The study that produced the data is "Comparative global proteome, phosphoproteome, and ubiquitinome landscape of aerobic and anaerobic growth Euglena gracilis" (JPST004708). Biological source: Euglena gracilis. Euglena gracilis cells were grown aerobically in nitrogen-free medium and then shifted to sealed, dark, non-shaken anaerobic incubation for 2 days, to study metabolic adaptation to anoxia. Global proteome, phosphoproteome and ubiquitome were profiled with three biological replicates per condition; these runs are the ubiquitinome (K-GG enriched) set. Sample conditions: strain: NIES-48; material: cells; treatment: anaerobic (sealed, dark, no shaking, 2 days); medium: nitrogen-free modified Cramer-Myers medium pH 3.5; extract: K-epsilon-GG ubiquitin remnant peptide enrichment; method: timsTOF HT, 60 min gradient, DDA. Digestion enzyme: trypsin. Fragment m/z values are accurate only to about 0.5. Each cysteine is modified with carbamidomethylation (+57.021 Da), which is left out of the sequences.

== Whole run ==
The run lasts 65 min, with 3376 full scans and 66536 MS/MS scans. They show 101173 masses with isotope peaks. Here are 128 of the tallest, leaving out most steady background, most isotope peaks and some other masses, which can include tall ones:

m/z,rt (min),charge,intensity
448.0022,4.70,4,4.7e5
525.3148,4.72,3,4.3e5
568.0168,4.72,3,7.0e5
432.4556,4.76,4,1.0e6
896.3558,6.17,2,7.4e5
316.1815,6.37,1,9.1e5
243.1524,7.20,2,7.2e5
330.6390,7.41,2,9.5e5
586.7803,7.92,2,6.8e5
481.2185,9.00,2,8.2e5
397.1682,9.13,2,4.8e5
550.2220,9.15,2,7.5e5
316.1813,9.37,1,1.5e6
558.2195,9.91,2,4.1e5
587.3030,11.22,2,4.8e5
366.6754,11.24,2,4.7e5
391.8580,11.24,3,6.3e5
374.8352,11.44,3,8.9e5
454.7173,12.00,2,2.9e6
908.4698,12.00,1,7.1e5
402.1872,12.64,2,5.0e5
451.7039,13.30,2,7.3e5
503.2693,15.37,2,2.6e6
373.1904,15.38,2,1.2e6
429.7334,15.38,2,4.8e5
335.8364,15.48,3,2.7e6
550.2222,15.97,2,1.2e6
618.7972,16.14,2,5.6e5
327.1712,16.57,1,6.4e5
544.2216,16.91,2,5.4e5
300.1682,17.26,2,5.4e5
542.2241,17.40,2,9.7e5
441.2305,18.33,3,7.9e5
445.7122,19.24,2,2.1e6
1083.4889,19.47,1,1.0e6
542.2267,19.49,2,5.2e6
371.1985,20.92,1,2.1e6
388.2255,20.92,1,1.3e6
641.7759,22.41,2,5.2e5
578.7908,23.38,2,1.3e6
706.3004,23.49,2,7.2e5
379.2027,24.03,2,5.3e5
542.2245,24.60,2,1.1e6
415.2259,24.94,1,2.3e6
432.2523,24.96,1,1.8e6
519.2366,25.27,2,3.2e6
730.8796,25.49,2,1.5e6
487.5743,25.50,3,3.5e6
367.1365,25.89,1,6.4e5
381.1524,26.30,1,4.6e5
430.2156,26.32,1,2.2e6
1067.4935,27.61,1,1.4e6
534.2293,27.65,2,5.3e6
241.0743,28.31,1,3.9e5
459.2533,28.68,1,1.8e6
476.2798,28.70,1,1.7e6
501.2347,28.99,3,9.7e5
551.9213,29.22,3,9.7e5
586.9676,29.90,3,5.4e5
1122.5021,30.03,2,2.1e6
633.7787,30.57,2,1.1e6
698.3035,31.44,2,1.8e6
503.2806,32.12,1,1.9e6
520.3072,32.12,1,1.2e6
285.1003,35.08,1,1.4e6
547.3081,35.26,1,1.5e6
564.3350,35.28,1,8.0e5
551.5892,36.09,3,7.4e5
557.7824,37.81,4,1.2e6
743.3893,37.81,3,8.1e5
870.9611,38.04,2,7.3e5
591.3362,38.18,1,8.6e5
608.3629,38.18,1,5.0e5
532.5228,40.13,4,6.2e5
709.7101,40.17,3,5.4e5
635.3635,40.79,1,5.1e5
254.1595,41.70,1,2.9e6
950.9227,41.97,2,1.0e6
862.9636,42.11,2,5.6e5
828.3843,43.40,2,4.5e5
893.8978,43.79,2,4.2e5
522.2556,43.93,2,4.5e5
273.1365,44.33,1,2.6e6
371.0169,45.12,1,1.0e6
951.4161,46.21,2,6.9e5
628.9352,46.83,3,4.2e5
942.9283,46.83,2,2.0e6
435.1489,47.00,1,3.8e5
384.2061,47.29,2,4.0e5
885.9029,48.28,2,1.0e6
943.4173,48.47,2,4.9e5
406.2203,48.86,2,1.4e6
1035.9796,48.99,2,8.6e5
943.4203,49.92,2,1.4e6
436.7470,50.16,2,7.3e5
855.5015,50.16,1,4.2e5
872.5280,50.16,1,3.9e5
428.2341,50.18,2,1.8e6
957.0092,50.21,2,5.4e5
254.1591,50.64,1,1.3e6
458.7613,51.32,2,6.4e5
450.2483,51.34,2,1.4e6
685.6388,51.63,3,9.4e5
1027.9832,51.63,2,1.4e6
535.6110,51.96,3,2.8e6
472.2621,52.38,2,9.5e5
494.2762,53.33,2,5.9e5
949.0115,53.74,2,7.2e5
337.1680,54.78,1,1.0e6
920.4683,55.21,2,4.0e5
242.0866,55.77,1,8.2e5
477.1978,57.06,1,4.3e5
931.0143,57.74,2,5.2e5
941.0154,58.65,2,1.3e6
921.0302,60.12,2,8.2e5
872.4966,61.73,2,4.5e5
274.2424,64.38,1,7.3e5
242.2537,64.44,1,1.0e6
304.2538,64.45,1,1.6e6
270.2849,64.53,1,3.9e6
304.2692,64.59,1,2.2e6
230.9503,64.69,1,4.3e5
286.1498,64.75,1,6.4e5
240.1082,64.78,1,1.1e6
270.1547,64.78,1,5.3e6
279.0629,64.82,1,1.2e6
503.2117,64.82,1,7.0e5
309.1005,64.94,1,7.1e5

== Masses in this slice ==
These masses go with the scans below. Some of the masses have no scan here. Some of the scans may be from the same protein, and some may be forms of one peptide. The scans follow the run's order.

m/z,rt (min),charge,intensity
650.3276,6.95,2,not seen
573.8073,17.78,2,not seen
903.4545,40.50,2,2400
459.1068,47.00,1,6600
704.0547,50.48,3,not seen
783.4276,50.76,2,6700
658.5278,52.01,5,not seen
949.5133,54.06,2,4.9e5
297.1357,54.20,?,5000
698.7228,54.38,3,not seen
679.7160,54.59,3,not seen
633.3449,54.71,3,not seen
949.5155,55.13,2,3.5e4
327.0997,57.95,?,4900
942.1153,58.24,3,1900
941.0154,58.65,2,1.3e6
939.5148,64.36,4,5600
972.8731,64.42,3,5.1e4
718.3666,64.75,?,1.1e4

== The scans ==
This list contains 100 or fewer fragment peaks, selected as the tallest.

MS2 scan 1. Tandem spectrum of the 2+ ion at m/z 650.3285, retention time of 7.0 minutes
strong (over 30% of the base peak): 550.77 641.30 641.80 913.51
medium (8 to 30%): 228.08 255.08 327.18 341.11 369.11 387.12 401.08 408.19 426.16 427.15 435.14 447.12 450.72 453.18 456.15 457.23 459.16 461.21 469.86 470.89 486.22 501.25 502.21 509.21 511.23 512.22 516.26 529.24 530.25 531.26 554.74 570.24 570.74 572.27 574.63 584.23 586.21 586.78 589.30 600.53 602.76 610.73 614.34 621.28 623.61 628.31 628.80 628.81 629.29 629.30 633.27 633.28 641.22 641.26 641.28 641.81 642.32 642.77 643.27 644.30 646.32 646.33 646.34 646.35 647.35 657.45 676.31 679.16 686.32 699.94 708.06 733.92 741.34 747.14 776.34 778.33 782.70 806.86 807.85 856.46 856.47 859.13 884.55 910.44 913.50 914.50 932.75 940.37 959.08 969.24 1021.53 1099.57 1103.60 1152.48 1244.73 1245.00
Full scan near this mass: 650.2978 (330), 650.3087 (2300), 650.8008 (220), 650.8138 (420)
Peptide candidates:
1. EAGEGPLGKAQDK (probable, 95%)
Protein: Light harvesting chlorophyll a /b binding protein of PSII (LHCPII, Q39725, Euglena gracilis)
Explained peaks:
369.11 → b4-H2O
387.12 → b4
426.16 → b5-H2O
461.21 → y4
550.77 → y11²⁺
589.30 → y5
641.80 → p-H2O²⁺
646.33 → y6
856.47 → y8
910.44 → b10
913.51 → y9
914.50 → y9 isotope
1021.53 → b11-NH3
1099.57 → y11

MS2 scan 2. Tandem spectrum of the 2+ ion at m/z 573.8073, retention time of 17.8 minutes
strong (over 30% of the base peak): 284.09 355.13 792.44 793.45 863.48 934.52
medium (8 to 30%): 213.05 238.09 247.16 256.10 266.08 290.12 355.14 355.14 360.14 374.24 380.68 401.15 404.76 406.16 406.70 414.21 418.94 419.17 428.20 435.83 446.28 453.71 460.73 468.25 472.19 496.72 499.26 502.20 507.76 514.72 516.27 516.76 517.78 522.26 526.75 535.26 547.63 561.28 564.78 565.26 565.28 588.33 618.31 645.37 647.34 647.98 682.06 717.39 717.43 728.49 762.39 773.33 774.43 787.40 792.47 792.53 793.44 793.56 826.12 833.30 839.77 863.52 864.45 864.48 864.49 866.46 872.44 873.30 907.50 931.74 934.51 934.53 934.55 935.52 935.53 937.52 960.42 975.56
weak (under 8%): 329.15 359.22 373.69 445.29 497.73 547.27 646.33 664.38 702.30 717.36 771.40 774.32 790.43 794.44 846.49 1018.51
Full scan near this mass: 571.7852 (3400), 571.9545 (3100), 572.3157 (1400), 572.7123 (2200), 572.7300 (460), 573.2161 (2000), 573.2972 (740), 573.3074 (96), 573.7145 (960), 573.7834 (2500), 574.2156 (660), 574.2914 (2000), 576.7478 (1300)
Peptide candidates:
1. DPAAFAEAKVK (secure, 99%)
Protein: Light harvesting chlorophyll a /b binding protein of PSII (LHCPII, Q39725, Euglena gracilis)
Explained peaks:
213.05 → b2
256.10 → a3
266.08 → b3-H2O
284.09 → b3
355.13 → b4
374.24 → y3
445.29 → y4
502.20 → b5
564.78 → p-H2O²⁺
645.37 → y6
646.33 → y6 isotope
702.30 → b7
773.33 → b8
774.32 → b8 isotope
792.44 → y7
846.49 → y8-NH3
863.48 → y8
934.52 → y9

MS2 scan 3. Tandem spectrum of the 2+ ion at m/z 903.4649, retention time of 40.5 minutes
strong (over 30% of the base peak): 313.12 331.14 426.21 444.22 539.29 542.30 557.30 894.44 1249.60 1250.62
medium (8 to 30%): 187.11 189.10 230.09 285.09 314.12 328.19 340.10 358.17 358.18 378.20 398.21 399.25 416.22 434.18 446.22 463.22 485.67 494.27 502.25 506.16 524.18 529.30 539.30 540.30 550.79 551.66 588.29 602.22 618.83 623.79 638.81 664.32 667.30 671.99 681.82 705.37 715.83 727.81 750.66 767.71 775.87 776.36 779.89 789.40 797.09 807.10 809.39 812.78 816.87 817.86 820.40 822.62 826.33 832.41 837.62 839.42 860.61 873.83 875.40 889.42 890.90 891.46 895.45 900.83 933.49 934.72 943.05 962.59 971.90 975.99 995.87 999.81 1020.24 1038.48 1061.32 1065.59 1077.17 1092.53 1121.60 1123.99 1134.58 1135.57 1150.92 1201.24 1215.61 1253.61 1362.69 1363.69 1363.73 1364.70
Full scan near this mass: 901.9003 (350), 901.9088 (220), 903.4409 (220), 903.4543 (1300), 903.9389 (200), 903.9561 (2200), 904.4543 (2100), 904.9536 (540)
Peptide candidates:
1. TGATILN(+0.98)GGSIDYLANPK (secure, 98%)
Protein: Light harvesting chlorophyll a /b binding protein of PSII (LHCPII, Q39725, Euglena gracilis)
Explained peaks:
230.09 → b3
313.12 → b4-H2O
331.14 → b4
358.18 → y3
416.22 → a5
426.21 → b5-H2O
444.22 → b5
529.30 → a6
539.30 → b6-H2O
542.30 → y5
557.30 → b6
681.82 → y13²⁺
705.37 → y6
820.40 → y7
894.44 → p-H2O²⁺
933.49 → y8
1134.58 → y11
1135.57 → y11 isotope
1249.60 → y12
1250.62 → y12 isotope
1362.69 → y13
1363.69 → y13 isotope

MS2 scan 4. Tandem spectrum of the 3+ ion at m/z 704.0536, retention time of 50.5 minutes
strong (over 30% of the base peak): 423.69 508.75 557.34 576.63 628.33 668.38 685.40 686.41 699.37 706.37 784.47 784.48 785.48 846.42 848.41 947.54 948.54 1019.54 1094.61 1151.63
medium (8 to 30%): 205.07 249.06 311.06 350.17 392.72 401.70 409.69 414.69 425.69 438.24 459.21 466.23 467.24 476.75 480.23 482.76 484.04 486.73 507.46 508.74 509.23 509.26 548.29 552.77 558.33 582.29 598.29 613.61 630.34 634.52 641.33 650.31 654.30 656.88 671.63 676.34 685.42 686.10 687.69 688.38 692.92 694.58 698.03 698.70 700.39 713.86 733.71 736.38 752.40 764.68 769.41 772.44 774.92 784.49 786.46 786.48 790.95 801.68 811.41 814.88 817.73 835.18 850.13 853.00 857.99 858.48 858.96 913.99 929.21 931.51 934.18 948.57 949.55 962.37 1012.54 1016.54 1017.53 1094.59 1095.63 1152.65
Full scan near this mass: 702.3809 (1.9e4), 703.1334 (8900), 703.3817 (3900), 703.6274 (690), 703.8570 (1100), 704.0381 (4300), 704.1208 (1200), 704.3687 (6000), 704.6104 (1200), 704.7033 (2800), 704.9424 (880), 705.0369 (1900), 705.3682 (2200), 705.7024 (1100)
Peptide candidates:
1. GRLAMVAM(+15.99)LGFYVQPLVTK (secure, 99%)
Protein: Light harvesting chlorophyll a /b binding protein of PSII (LHCPII, Q39725, Euglena gracilis)
Explained peaks:
350.17 → b7²⁺
423.69 → b8²⁺
480.23 → b9²⁺
508.75 → b10²⁺
557.34 → y5
558.33 → y5 isotope
576.63 → y10²⁺
582.29 → b11²⁺
628.33 → b6
668.38 → y6-NH3
685.40 → y6
699.37 → b7
700.39 → b7 isotope
706.37 → y12²⁺
784.47 → y7
846.42 → b8
947.54 → y8
948.54 → y8 isotope
1016.54 → b10
1094.61 → y9
1095.63 → y9 isotope
1151.63 → y10
1152.65 → y10 isotope

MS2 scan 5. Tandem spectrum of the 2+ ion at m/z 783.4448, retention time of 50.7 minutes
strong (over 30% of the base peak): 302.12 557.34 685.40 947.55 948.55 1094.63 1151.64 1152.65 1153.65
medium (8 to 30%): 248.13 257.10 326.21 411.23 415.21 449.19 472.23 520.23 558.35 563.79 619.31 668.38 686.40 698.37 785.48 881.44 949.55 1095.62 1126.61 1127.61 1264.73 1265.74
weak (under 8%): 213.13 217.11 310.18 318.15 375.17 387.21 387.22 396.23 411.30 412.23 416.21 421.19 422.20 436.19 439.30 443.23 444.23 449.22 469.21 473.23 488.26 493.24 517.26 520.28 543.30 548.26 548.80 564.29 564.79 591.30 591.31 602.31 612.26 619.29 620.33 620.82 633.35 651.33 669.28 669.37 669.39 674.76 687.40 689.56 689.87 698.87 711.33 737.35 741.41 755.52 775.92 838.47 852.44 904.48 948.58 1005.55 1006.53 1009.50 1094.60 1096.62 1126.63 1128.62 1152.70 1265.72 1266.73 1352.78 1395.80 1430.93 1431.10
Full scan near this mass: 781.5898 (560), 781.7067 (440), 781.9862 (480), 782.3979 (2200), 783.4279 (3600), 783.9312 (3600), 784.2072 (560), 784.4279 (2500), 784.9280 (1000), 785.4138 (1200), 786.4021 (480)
Relative to scan 4, this peptide measures about 544.26 Da lighter. Shared peaks include that scan's y5, y6, y8, y9 and y10. Shifted by that mass: scan 4's b8 to 302.12 (b3 here), b10 to 472.23 (b5 here).
Peptide candidates:
1. VAMLGFYVQPLVTK (secure, 99%)
Protein: Light harvesting chlorophyll a /b binding protein of PSII (LHCPII, Q39725, Euglena gracilis)
Explained peaks:
248.13 → y2
302.12 → b3
387.21 → a4
415.21 → b4
443.23 → y4-NH3
472.23 → b5
557.34 → y5
558.35 → y5 isotope
591.30 → a6
619.31 → b6
620.33 → b6 isotope
668.38 → y6-NH3
669.28 → y6-NH3 isotope
685.40 → y6
686.40 → y6 isotope
698.37 → y12²⁺
881.44 → b8
947.55 → y8
948.55 → y8 isotope
1009.50 → b9
1094.63 → y9
1095.62 → y9 isotope
1151.64 → y10
1152.65 → y10 isotope
1264.73 → y11
1265.72 → y11 isotope
1395.80 → y12

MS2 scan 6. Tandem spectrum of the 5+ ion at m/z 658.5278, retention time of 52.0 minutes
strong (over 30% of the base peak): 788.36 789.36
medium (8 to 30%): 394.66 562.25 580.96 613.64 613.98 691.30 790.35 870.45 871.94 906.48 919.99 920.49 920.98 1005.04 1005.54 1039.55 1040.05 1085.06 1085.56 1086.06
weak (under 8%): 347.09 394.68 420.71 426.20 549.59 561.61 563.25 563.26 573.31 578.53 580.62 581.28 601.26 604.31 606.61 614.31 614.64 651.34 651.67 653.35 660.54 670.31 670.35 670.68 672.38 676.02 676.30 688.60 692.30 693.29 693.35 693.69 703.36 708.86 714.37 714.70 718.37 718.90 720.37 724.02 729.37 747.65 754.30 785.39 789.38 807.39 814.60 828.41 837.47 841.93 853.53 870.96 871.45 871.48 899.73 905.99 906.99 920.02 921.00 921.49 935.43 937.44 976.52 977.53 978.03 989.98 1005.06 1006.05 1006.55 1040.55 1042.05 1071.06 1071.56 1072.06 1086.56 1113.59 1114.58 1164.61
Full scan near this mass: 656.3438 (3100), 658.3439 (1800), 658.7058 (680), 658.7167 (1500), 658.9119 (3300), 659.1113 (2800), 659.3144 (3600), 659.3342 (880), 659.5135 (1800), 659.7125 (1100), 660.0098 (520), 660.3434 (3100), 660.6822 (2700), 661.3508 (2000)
Peptide candidates:
1. YRVAQVIHGRWAMLGVLGCWFPECINR (probable, 90%)
Protein: Light harvesting chlorophyll a /b binding protein of PSII (LHCPII, Q39725, Euglena gracilis)
Explained peaks:
394.66 → y6²⁺
562.25 → y4
563.25 → y4 isotope
613.64 → b16³⁺
691.30 → y5
692.30 → y5 isotope
788.36 → y6
789.36 → y6 isotope
870.45 → b15²⁺
919.99 → b16²⁺
935.43 → y7
1005.04 → b18²⁺
1085.06 → b19²⁺

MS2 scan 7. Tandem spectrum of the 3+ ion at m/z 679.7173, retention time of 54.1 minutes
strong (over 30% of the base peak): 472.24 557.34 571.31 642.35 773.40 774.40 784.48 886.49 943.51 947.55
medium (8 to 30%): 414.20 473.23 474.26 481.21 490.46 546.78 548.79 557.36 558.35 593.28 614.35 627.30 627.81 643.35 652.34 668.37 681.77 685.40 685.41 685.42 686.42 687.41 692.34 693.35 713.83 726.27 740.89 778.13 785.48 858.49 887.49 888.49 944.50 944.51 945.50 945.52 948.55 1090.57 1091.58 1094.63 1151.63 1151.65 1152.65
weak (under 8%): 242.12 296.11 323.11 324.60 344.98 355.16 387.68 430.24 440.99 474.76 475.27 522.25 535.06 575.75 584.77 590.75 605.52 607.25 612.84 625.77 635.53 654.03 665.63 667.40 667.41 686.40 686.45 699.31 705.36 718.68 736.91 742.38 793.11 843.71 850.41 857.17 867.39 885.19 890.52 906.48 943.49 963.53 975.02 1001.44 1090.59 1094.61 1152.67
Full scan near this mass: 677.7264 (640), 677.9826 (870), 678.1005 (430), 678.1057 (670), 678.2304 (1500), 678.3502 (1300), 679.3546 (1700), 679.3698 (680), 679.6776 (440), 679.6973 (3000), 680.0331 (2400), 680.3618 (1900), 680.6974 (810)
Relative to scan 5, the neutral mass is about 471.26 Da heavier. Shared peaks include that scan's y5, y6, y8, y9 and y10. Shifted by that mass: scan 5's b3 to 773.40 (b7 here), b4 to 886.49 (b8 here), b5 to 943.51 (b9 here), b6 to 1090.57 (b10 here).
Peptide candidates:
1. RLAMVAMLGFYVQPLVTK (secure, 99%)
Protein: Light harvesting chlorophyll a /b binding protein of PSII (LHCPII, Q39725, Euglena gracilis)
Explained peaks:
242.12 → a2
472.24 → b4 or b9²⁺
474.26 → y8²⁺
557.34 → y5
571.31 → b5
614.35 → a6
627.81 → b11²⁺
642.35 → b6
643.35 → b6 isotope
667.40 → y6-H2O
685.40 → y6
740.89 → b13²⁺
773.40 → b7
784.48 → y7
785.48 → y7 isotope
858.49 → a8
886.49 → b8
887.49 → b8 isotope
943.51 → b9
944.50 → b9 isotope
947.55 → y8
948.55 → y8 isotope
1090.57 → b10
1094.63 → y9
1151.63 → y10

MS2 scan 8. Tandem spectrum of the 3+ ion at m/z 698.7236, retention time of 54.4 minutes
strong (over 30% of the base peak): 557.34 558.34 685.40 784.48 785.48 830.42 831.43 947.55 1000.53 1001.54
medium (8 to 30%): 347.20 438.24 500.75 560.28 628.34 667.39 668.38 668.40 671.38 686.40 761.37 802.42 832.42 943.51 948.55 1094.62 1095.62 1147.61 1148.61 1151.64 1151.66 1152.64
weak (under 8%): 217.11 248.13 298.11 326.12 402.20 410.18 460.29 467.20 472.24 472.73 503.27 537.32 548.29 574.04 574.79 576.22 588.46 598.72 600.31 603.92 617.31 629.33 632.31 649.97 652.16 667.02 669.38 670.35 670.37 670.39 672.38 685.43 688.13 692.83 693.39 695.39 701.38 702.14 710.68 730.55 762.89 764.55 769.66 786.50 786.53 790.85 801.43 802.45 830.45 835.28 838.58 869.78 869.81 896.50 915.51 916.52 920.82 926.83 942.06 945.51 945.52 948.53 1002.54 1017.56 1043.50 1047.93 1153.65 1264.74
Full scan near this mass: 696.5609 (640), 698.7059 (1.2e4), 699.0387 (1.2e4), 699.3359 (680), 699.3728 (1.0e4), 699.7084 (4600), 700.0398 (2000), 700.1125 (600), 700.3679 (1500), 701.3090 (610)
Compared with scan 4, this peptide measures about 15.99 Da lighter. The peaks in common include that scan's b6, y5, y6, y7, y8, y9 and y10. Moved by the same mass, divided by the ion's charge: that scan's b8 to 830.42, b9²⁺ to 472.24, b10 to 1000.53, b10²⁺ to 500.75.
Peptide candidates:
1. GRLAMVAMLGFYVQPLVTK (secure, 99%)
Protein: Light harvesting chlorophyll a /b binding protein of PSII (LHCPII, Q39725, Euglena gracilis)
Explained peaks:
248.13 → y2
347.20 → y3
460.29 → y4
472.24 → b9²⁺
500.75 → b10²⁺
557.34 → y5
558.34 → y5 isotope
628.34 → b6
629.33 → b6 isotope
667.39 → y6-H2O
668.38 → y6-NH3
671.38 → a7
685.40 → y6
784.48 → y7
785.48 → y7 isotope
802.42 → a8
830.42 → b8
943.51 → b9
947.55 → y8
948.53 → y8 isotope
1000.53 → b10
1001.54 → b10 isotope
1094.62 → y9
1095.62 → y9 isotope
1147.61 → b11
1148.61 → b11 isotope
1151.64 → y10
1264.74 → y11

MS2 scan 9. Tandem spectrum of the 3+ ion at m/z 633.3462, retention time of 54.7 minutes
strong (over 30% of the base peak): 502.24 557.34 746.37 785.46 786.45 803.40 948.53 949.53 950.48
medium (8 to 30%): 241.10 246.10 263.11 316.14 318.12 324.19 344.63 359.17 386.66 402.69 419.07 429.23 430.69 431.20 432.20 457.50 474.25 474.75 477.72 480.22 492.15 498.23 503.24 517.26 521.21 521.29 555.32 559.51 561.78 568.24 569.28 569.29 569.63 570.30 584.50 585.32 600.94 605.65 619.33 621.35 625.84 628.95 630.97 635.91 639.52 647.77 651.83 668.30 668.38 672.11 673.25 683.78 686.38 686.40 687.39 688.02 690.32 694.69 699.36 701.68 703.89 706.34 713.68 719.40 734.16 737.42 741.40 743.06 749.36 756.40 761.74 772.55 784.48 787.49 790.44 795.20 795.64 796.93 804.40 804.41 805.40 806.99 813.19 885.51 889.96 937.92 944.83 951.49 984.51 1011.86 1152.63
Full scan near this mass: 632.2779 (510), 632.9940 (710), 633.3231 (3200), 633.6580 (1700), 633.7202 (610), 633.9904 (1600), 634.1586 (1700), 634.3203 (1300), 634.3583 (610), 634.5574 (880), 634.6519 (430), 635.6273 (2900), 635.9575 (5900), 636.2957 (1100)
Peptide candidates:
1. LAM(+15.99)VAMLGFYVQ(+0.98)PLVTK (probable, 90%)
2. LAMVAM(+15.99)LGFYVQ(+0.98)PLVTK (outside chance, 5%)
Protein: Light harvesting chlorophyll a /b binding protein of PSII (LHCPII, Q39725, Euglena gracilis)
Explained peaks for the first candidate:
431.20 → b4
474.75 → y8²⁺
502.24 → b5
503.24 → b5 isotope
557.34 → y5
668.38 → y6-H2O
686.38 → y6
746.37 → b7
785.46 → y7
786.45 → y7 isotope
803.40 → b8
804.40 → b8 isotope
948.53 → y8
949.53 → y8 isotope
1152.63 → y10

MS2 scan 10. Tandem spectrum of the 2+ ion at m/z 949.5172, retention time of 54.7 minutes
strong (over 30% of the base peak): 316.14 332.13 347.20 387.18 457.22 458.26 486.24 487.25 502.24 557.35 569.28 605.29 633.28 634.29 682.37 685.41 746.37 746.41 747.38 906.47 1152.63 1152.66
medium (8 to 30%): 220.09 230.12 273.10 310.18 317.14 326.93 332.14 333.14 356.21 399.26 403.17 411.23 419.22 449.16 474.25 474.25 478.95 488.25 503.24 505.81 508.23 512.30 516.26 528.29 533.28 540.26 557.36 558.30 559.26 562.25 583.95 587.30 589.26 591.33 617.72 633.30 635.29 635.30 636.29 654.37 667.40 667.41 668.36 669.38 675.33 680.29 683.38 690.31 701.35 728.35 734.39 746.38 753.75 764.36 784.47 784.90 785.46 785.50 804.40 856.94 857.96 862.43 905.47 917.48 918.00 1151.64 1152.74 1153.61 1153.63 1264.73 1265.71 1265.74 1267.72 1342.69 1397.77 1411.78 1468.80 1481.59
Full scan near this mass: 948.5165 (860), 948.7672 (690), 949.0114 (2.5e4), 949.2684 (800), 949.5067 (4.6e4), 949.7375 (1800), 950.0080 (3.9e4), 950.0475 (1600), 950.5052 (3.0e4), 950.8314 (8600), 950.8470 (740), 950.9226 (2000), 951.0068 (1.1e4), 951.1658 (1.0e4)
Peptide candidates:
1. LAM(+15.99)VAMLGFYVQPLVTK at M+1 (favoured, 70%)
Protein: Light harvesting chlorophyll a /b binding protein of PSII (LHCPII, Q39725, Euglena gracilis), if the peptide is right
Explained peaks:
230.12 → y2-H2O
332.13 → b3
347.20 → y3
403.17 → a4
474.25 → a5 or y8²⁺
502.24 → b5
503.24 → b5 isotope
557.35 → y5
605.29 → a6
633.28 → b6
667.41 → y6-H2O
685.41 → y6
728.35 → b7-H2O
746.37 → b7
784.47 → y7
785.46 → b8-H2O
856.94 → y15²⁺
1151.64 → y10
1264.73 → y11

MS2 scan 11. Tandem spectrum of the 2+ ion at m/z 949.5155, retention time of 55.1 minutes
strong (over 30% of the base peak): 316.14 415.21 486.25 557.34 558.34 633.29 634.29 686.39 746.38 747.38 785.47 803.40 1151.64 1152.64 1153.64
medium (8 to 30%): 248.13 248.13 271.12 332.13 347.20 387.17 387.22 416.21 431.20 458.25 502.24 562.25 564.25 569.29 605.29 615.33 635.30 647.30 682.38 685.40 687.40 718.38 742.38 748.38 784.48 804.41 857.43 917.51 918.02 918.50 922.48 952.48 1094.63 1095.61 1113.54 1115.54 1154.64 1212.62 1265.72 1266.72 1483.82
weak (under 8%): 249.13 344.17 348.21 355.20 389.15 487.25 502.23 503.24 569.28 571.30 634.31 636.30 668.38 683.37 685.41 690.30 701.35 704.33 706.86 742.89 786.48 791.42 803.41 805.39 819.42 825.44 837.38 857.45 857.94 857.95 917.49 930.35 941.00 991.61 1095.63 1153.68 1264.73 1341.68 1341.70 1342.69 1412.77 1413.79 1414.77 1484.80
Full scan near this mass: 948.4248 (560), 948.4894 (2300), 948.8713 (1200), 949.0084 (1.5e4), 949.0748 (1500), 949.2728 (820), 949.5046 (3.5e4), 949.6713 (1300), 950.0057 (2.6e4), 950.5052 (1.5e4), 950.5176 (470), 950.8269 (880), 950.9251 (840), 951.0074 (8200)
The same neutral mass as scan 9, at another charge and at about the same time. A modification may sit on another residue here, which would move the fragments between the two sites. The peaks in common include that scan's b7, b8, y5, y6, y7 and y10.
Peptide candidates:
1. LAMVAM(+15.99)LGFYVQ(+0.98)PLVTK (probable, 95%)
Protein: Light harvesting chlorophyll a /b binding protein of PSII (LHCPII, Q39725, Euglena gracilis)
Explained peaks:
248.13 → y2
316.14 → b3
347.20 → y3
387.22 → a4
415.21 → b4
416.21 → b4 isotope
458.25 → a5
486.25 → b5
487.25 → b5 isotope
557.34 → y5
558.34 → y5 isotope
605.29 → a6
615.33 → b6-H2O
633.29 → b6
634.29 → b6 isotope
668.38 → y6-H2O
686.39 → y6
687.40 → y6 isotope
706.86 → y12²⁺
718.38 → a7
742.38 → y13²⁺
746.38 → b7
747.38 → b7 isotope
785.47 → y7
786.48 → y7 isotope
803.40 → b8
857.43 → y15²⁺
922.48 → a9
1095.61 → y9
1113.54 → b10
1152.64 → y10
1153.64 → y10 isotope
1212.62 → b11
1265.72 → y11
1266.72 → y11 isotope
1341.70 → b12
1342.69 → b12 isotope
1412.77 → y12
1413.79 → y12 isotope
1483.82 → y13
1484.80 → y13 isotope

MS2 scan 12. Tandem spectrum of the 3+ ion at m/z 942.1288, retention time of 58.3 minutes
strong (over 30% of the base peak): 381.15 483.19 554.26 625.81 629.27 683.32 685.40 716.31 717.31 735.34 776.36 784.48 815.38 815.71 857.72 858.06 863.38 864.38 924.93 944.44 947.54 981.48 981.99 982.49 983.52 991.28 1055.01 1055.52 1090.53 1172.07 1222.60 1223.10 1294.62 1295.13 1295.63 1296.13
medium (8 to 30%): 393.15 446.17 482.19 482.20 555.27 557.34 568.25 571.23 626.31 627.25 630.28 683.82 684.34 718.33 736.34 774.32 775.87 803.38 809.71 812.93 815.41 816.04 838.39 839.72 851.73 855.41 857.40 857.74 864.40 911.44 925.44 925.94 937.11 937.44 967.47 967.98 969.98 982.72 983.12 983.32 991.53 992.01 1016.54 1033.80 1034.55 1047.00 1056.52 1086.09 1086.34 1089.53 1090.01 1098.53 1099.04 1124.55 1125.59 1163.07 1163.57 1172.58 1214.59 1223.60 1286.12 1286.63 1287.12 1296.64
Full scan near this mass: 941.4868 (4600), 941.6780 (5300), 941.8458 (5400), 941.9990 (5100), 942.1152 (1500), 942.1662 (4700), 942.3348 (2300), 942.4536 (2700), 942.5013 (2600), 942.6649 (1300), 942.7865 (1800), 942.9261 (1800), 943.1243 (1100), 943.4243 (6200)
Peptide candidates:
1. AGPVENLTFHLADPSANNIFSFTSGFA (probable, 90%)
Protein: Light harvesting chlorophyll a /b binding protein of PSII (LHCPII, Q39725, Euglena gracilis)
Explained peaks:
381.15 → y4
482.20 → y5
568.25 → b6
625.81 → b12²⁺
629.27 → y6
630.28 → y6 isotope
683.32 → b13²⁺
716.31 → y7
863.38 → y8
911.44 → b9-H2O
924.93 → b18²⁺
981.48 → b19²⁺
1055.01 → b20²⁺
1090.53 → y10
1098.53 → b21²⁺
1172.07 → b22²⁺
1222.60 → b23²⁺
1294.62 → b25²⁺

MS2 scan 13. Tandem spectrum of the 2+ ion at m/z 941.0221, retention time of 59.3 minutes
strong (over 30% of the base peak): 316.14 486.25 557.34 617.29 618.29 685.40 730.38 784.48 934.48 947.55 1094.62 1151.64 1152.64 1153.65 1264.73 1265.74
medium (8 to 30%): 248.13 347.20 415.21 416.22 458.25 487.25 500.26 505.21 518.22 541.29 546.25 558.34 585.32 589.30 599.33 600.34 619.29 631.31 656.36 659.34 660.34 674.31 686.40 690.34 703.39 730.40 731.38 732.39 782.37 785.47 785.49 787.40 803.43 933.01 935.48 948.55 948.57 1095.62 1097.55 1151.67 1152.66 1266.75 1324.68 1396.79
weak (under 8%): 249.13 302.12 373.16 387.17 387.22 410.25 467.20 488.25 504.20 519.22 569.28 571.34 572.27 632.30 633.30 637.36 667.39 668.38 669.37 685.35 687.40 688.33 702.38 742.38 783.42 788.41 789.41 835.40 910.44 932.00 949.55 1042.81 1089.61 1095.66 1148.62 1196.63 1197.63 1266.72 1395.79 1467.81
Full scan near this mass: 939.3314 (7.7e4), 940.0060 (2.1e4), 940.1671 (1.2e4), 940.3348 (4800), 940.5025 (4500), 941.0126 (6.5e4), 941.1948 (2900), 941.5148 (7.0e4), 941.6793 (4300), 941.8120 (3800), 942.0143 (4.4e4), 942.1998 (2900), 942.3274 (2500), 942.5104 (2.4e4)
Relative to scan 7, the neutral mass is about 156.10 Da lighter. The peaks in common include that scan's y5, y6, y7, y8, y9 and y10. Shifted by that mass: scan 7's b5 to 415.21 (b4 here), b6 to 486.25 (b5 here), b7 to 617.29 (b6 here), b8 to 730.38 (b7 here), b9 to 787.40 (b8 here).
Peptide candidates:
1. LAMVAMLGFYVQPLVTK (secure, 99%)
Protein: Light harvesting chlorophyll a /b binding protein of PSII (LHCPII, Q39725, Euglena gracilis)
Explained peaks:
248.13 → y2
316.14 → b3
347.20 → y3
387.22 → a4
415.21 → b4
416.22 → b4 isotope
458.25 → a5
486.25 → b5
487.25 → b5 isotope
557.34 → y5
558.34 → y5 isotope
589.30 → a6
599.33 → b6-H2O
600.34 → b6-H2O isotope
617.29 → b6
618.29 → b6 isotope
667.39 → y6-H2O
685.40 → y6
686.40 → y6 isotope
702.38 → a7
730.38 → b7
784.48 → y7
785.47 → y7 isotope
787.40 → b8
788.41 → b8 isotope
932.00 → p-H2O²⁺
934.48 → b9
935.48 → b9 isotope
947.55 → y8
948.55 → y8 isotope
1094.62 → y9
1095.62 → y9 isotope
1097.55 → b10
1151.64 → y10
1196.63 → b11
1264.73 → y11
1324.68 → b12
1395.79 → y12

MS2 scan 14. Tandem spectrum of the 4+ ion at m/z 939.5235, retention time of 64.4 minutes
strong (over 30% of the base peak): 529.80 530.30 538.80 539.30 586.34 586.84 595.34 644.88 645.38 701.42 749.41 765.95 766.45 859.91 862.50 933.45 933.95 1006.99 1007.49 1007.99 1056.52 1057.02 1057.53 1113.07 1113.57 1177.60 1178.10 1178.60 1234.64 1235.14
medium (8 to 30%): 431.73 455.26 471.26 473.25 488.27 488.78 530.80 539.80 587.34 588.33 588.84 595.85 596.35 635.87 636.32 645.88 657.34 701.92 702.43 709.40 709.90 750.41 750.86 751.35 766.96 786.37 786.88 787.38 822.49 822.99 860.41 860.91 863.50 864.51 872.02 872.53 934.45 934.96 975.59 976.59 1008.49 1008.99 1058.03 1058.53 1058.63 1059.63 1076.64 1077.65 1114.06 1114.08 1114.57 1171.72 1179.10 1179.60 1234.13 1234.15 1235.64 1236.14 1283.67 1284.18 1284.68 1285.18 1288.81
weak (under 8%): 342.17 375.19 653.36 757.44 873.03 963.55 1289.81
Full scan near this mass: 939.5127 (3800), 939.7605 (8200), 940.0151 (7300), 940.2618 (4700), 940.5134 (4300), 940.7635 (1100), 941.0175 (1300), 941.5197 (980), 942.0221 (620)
Peptide candidates:
1. LIHASNLLLTLVLELVFFFAAETWREAGEGPLGK (secure, 99%)
Protein: Light harvesting chlorophyll a /b binding protein of PSII (LHCPII, Q39725, Euglena gracilis)
Explained peaks:
375.19 → b7²⁺
431.73 → b8²⁺
471.26 → y5
488.27 → b9²⁺
538.80 → b10²⁺
595.34 → b11²⁺
636.32 → b6
644.88 → b12²⁺
657.34 → y7
701.42 → b13²⁺
749.41 → b7
750.41 → b7 isotope
765.95 → b14²⁺
822.49 → b15²⁺
862.50 → b8
863.50 → b8 isotope
872.02 → b16²⁺
933.95 → y17²⁺
975.59 → b9
1007.49 → y18²⁺
1057.02 → y19²⁺
1076.64 → b10
1077.65 → b10 isotope
1113.57 → y20²⁺
1171.72 → b11-H2O
1177.60 → y21²⁺
1234.13 → y22²⁺
1283.67 → y23²⁺ or y12-NH3
1288.81 → b12
1289.81 → b12 isotope

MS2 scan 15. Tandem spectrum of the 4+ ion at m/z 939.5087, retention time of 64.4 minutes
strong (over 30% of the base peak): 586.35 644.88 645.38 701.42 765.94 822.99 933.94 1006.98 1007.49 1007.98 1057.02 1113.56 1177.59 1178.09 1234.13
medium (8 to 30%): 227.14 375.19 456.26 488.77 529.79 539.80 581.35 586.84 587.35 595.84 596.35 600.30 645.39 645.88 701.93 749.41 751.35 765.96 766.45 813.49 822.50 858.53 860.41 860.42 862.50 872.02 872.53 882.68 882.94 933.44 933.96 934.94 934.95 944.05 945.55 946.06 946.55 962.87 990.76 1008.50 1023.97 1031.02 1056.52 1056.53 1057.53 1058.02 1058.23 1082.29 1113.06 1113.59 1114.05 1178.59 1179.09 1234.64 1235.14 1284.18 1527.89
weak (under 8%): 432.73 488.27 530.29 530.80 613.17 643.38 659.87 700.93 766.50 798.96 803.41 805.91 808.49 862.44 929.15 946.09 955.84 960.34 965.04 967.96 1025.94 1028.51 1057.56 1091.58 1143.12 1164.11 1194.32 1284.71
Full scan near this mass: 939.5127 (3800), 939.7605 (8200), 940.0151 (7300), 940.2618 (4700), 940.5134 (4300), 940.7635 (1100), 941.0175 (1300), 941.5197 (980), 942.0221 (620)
The same precursor as scan 14 and at about the same time. The peaks in common include that scan's b15²⁺, b16²⁺, y17²⁺, y18²⁺, y19²⁺, y20²⁺, y21²⁺ and y22²⁺.
Peptide candidates:
1. LIHASNLLLTLVLELVFFFAAETWREAGEGPLGK (probable, 90%)
Protein: Light harvesting chlorophyll a /b binding protein of PSII (LHCPII, Q39725, Euglena gracilis)
Explained peaks:
227.14 → b2
375.19 → b7²⁺
488.27 → b9²⁺
600.30 → y6
644.88 → b12²⁺
701.42 → b13²⁺
749.41 → b7
765.94 → b14²⁺
822.50 → b15²⁺
862.50 → b8
872.02 → b16²⁺
933.94 → y17²⁺
946.06 → b17²⁺
1007.49 → y18²⁺
1057.02 → y19²⁺
1113.56 → y20²⁺
1178.09 → y21²⁺
1234.13 → y22²⁺

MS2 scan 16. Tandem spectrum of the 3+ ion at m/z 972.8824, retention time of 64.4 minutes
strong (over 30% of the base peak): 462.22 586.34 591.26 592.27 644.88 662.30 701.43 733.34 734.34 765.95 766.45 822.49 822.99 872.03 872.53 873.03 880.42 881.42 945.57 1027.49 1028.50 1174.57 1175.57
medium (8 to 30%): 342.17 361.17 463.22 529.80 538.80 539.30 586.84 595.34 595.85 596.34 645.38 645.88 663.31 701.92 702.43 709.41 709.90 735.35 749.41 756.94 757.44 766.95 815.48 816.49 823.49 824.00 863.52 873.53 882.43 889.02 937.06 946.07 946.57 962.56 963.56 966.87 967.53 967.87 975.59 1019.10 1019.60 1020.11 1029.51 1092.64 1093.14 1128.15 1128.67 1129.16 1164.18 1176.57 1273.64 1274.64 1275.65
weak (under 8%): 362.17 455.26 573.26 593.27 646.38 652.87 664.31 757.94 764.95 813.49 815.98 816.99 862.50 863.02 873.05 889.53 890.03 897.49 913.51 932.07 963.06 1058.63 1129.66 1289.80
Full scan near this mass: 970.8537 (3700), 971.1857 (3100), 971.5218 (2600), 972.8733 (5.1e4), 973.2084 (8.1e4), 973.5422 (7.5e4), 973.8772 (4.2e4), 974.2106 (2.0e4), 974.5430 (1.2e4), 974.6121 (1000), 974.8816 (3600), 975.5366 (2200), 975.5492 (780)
Against scan 15, this peptide measures about 838.38 Da lighter. Shared peaks include that scan's b7, b8, b12²⁺, b13²⁺, b14²⁺, b15²⁺, b16²⁺ and b17²⁺.
Peptide candidates:
1. LIHASNLLLTLVLELVFFFAAETWR (secure, 99%)
Protein: Light harvesting chlorophyll a /b binding protein of PSII (LHCPII, Q39725, Euglena gracilis)
Explained peaks:
361.17 → y2
362.17 → y2 isotope
462.22 → y3
463.22 → y3 isotope
538.80 → b10²⁺
573.26 → y4-H2O
591.26 → y4
592.27 → y4 isotope
595.34 → b11²⁺
644.88 → b12²⁺
662.30 → y5
663.31 → y5 isotope
701.43 → b13²⁺
733.34 → y6
734.34 → y6 isotope
749.41 → b7
756.94 → b14-H2O²⁺
765.95 → b14²⁺
813.49 → b15-H2O²⁺
822.49 → b15²⁺
862.50 → b8
863.02 → b16-H2O²⁺
872.03 → b16²⁺
880.42 → y7
881.42 → y7 isotope
897.49 → y23³⁺
945.57 → b17²⁺
966.87 → p-H2O³⁺
975.59 → b9
1019.10 → b18²⁺ or y17-H2O²⁺
1027.49 → y8
1028.50 → y8 isotope
1058.63 → b10-H2O
1093.14 → b19²⁺
1128.15 → b20²⁺
1164.18 → b21²⁺
1174.57 → y9
1175.57 → y9 isotope
1273.64 → y10
1274.64 → y10 isotope

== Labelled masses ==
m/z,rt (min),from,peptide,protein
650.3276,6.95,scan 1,EAGEGPLGKAQDK,LHCPII
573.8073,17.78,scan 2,DPAAFAEAKVK,LHCPII
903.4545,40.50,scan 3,TGATILN(+0.98)GGSIDYLANPK,LHCPII
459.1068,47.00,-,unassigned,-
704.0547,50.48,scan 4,GRLAMVAM(+15.99)LGFYVQPLVTK,LHCPII
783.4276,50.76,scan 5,VAMLGFYVQPLVTK,LHCPII
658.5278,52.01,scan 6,YRVAQVIHGRWAMLGVLGCWFPECINR,LHCPII
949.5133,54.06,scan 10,LAM(+15.99)VAMLGFYVQPLVTK at M+1 (uncertain),"LHCPII, if the peptide is right"
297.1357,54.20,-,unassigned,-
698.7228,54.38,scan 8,GRLAMVAMLGFYVQPLVTK,LHCPII
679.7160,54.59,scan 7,RLAMVAMLGFYVQPLVTK,LHCPII
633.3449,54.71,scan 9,LAM(+15.99)VAMLGFYVQ(+0.98)PLVTK (site uncertain),LHCPII
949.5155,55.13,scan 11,LAMVAM(+15.99)LGFYVQ(+0.98)PLVTK,LHCPII
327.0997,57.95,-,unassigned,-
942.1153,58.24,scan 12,AGPVENLTFHLADPSANNIFSFTSGFA,LHCPII
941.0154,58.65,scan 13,LAMVAMLGFYVQPLVTK,LHCPII
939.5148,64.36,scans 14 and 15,LIHASNLLLTLVLELVFFFAAETWREAGEGPLGK,LHCPII
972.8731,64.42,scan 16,LIHASNLLLTLVLELVFFFAAETWR,LHCPII
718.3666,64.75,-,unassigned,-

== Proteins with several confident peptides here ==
- Scans 1, 2, 3, 4, 5, 6, 7, 8, 9, 11, 12, 13, 14, 15 and 16: 11 peptides of Light harvesting chlorophyll a /b binding protein of PSII (LHCPII, Q39725, Euglena gracilis). These scans cover residues 305-350, 445-500, 515-525 and 882-908 of its 1055 residues. Scan 10 may belong here too.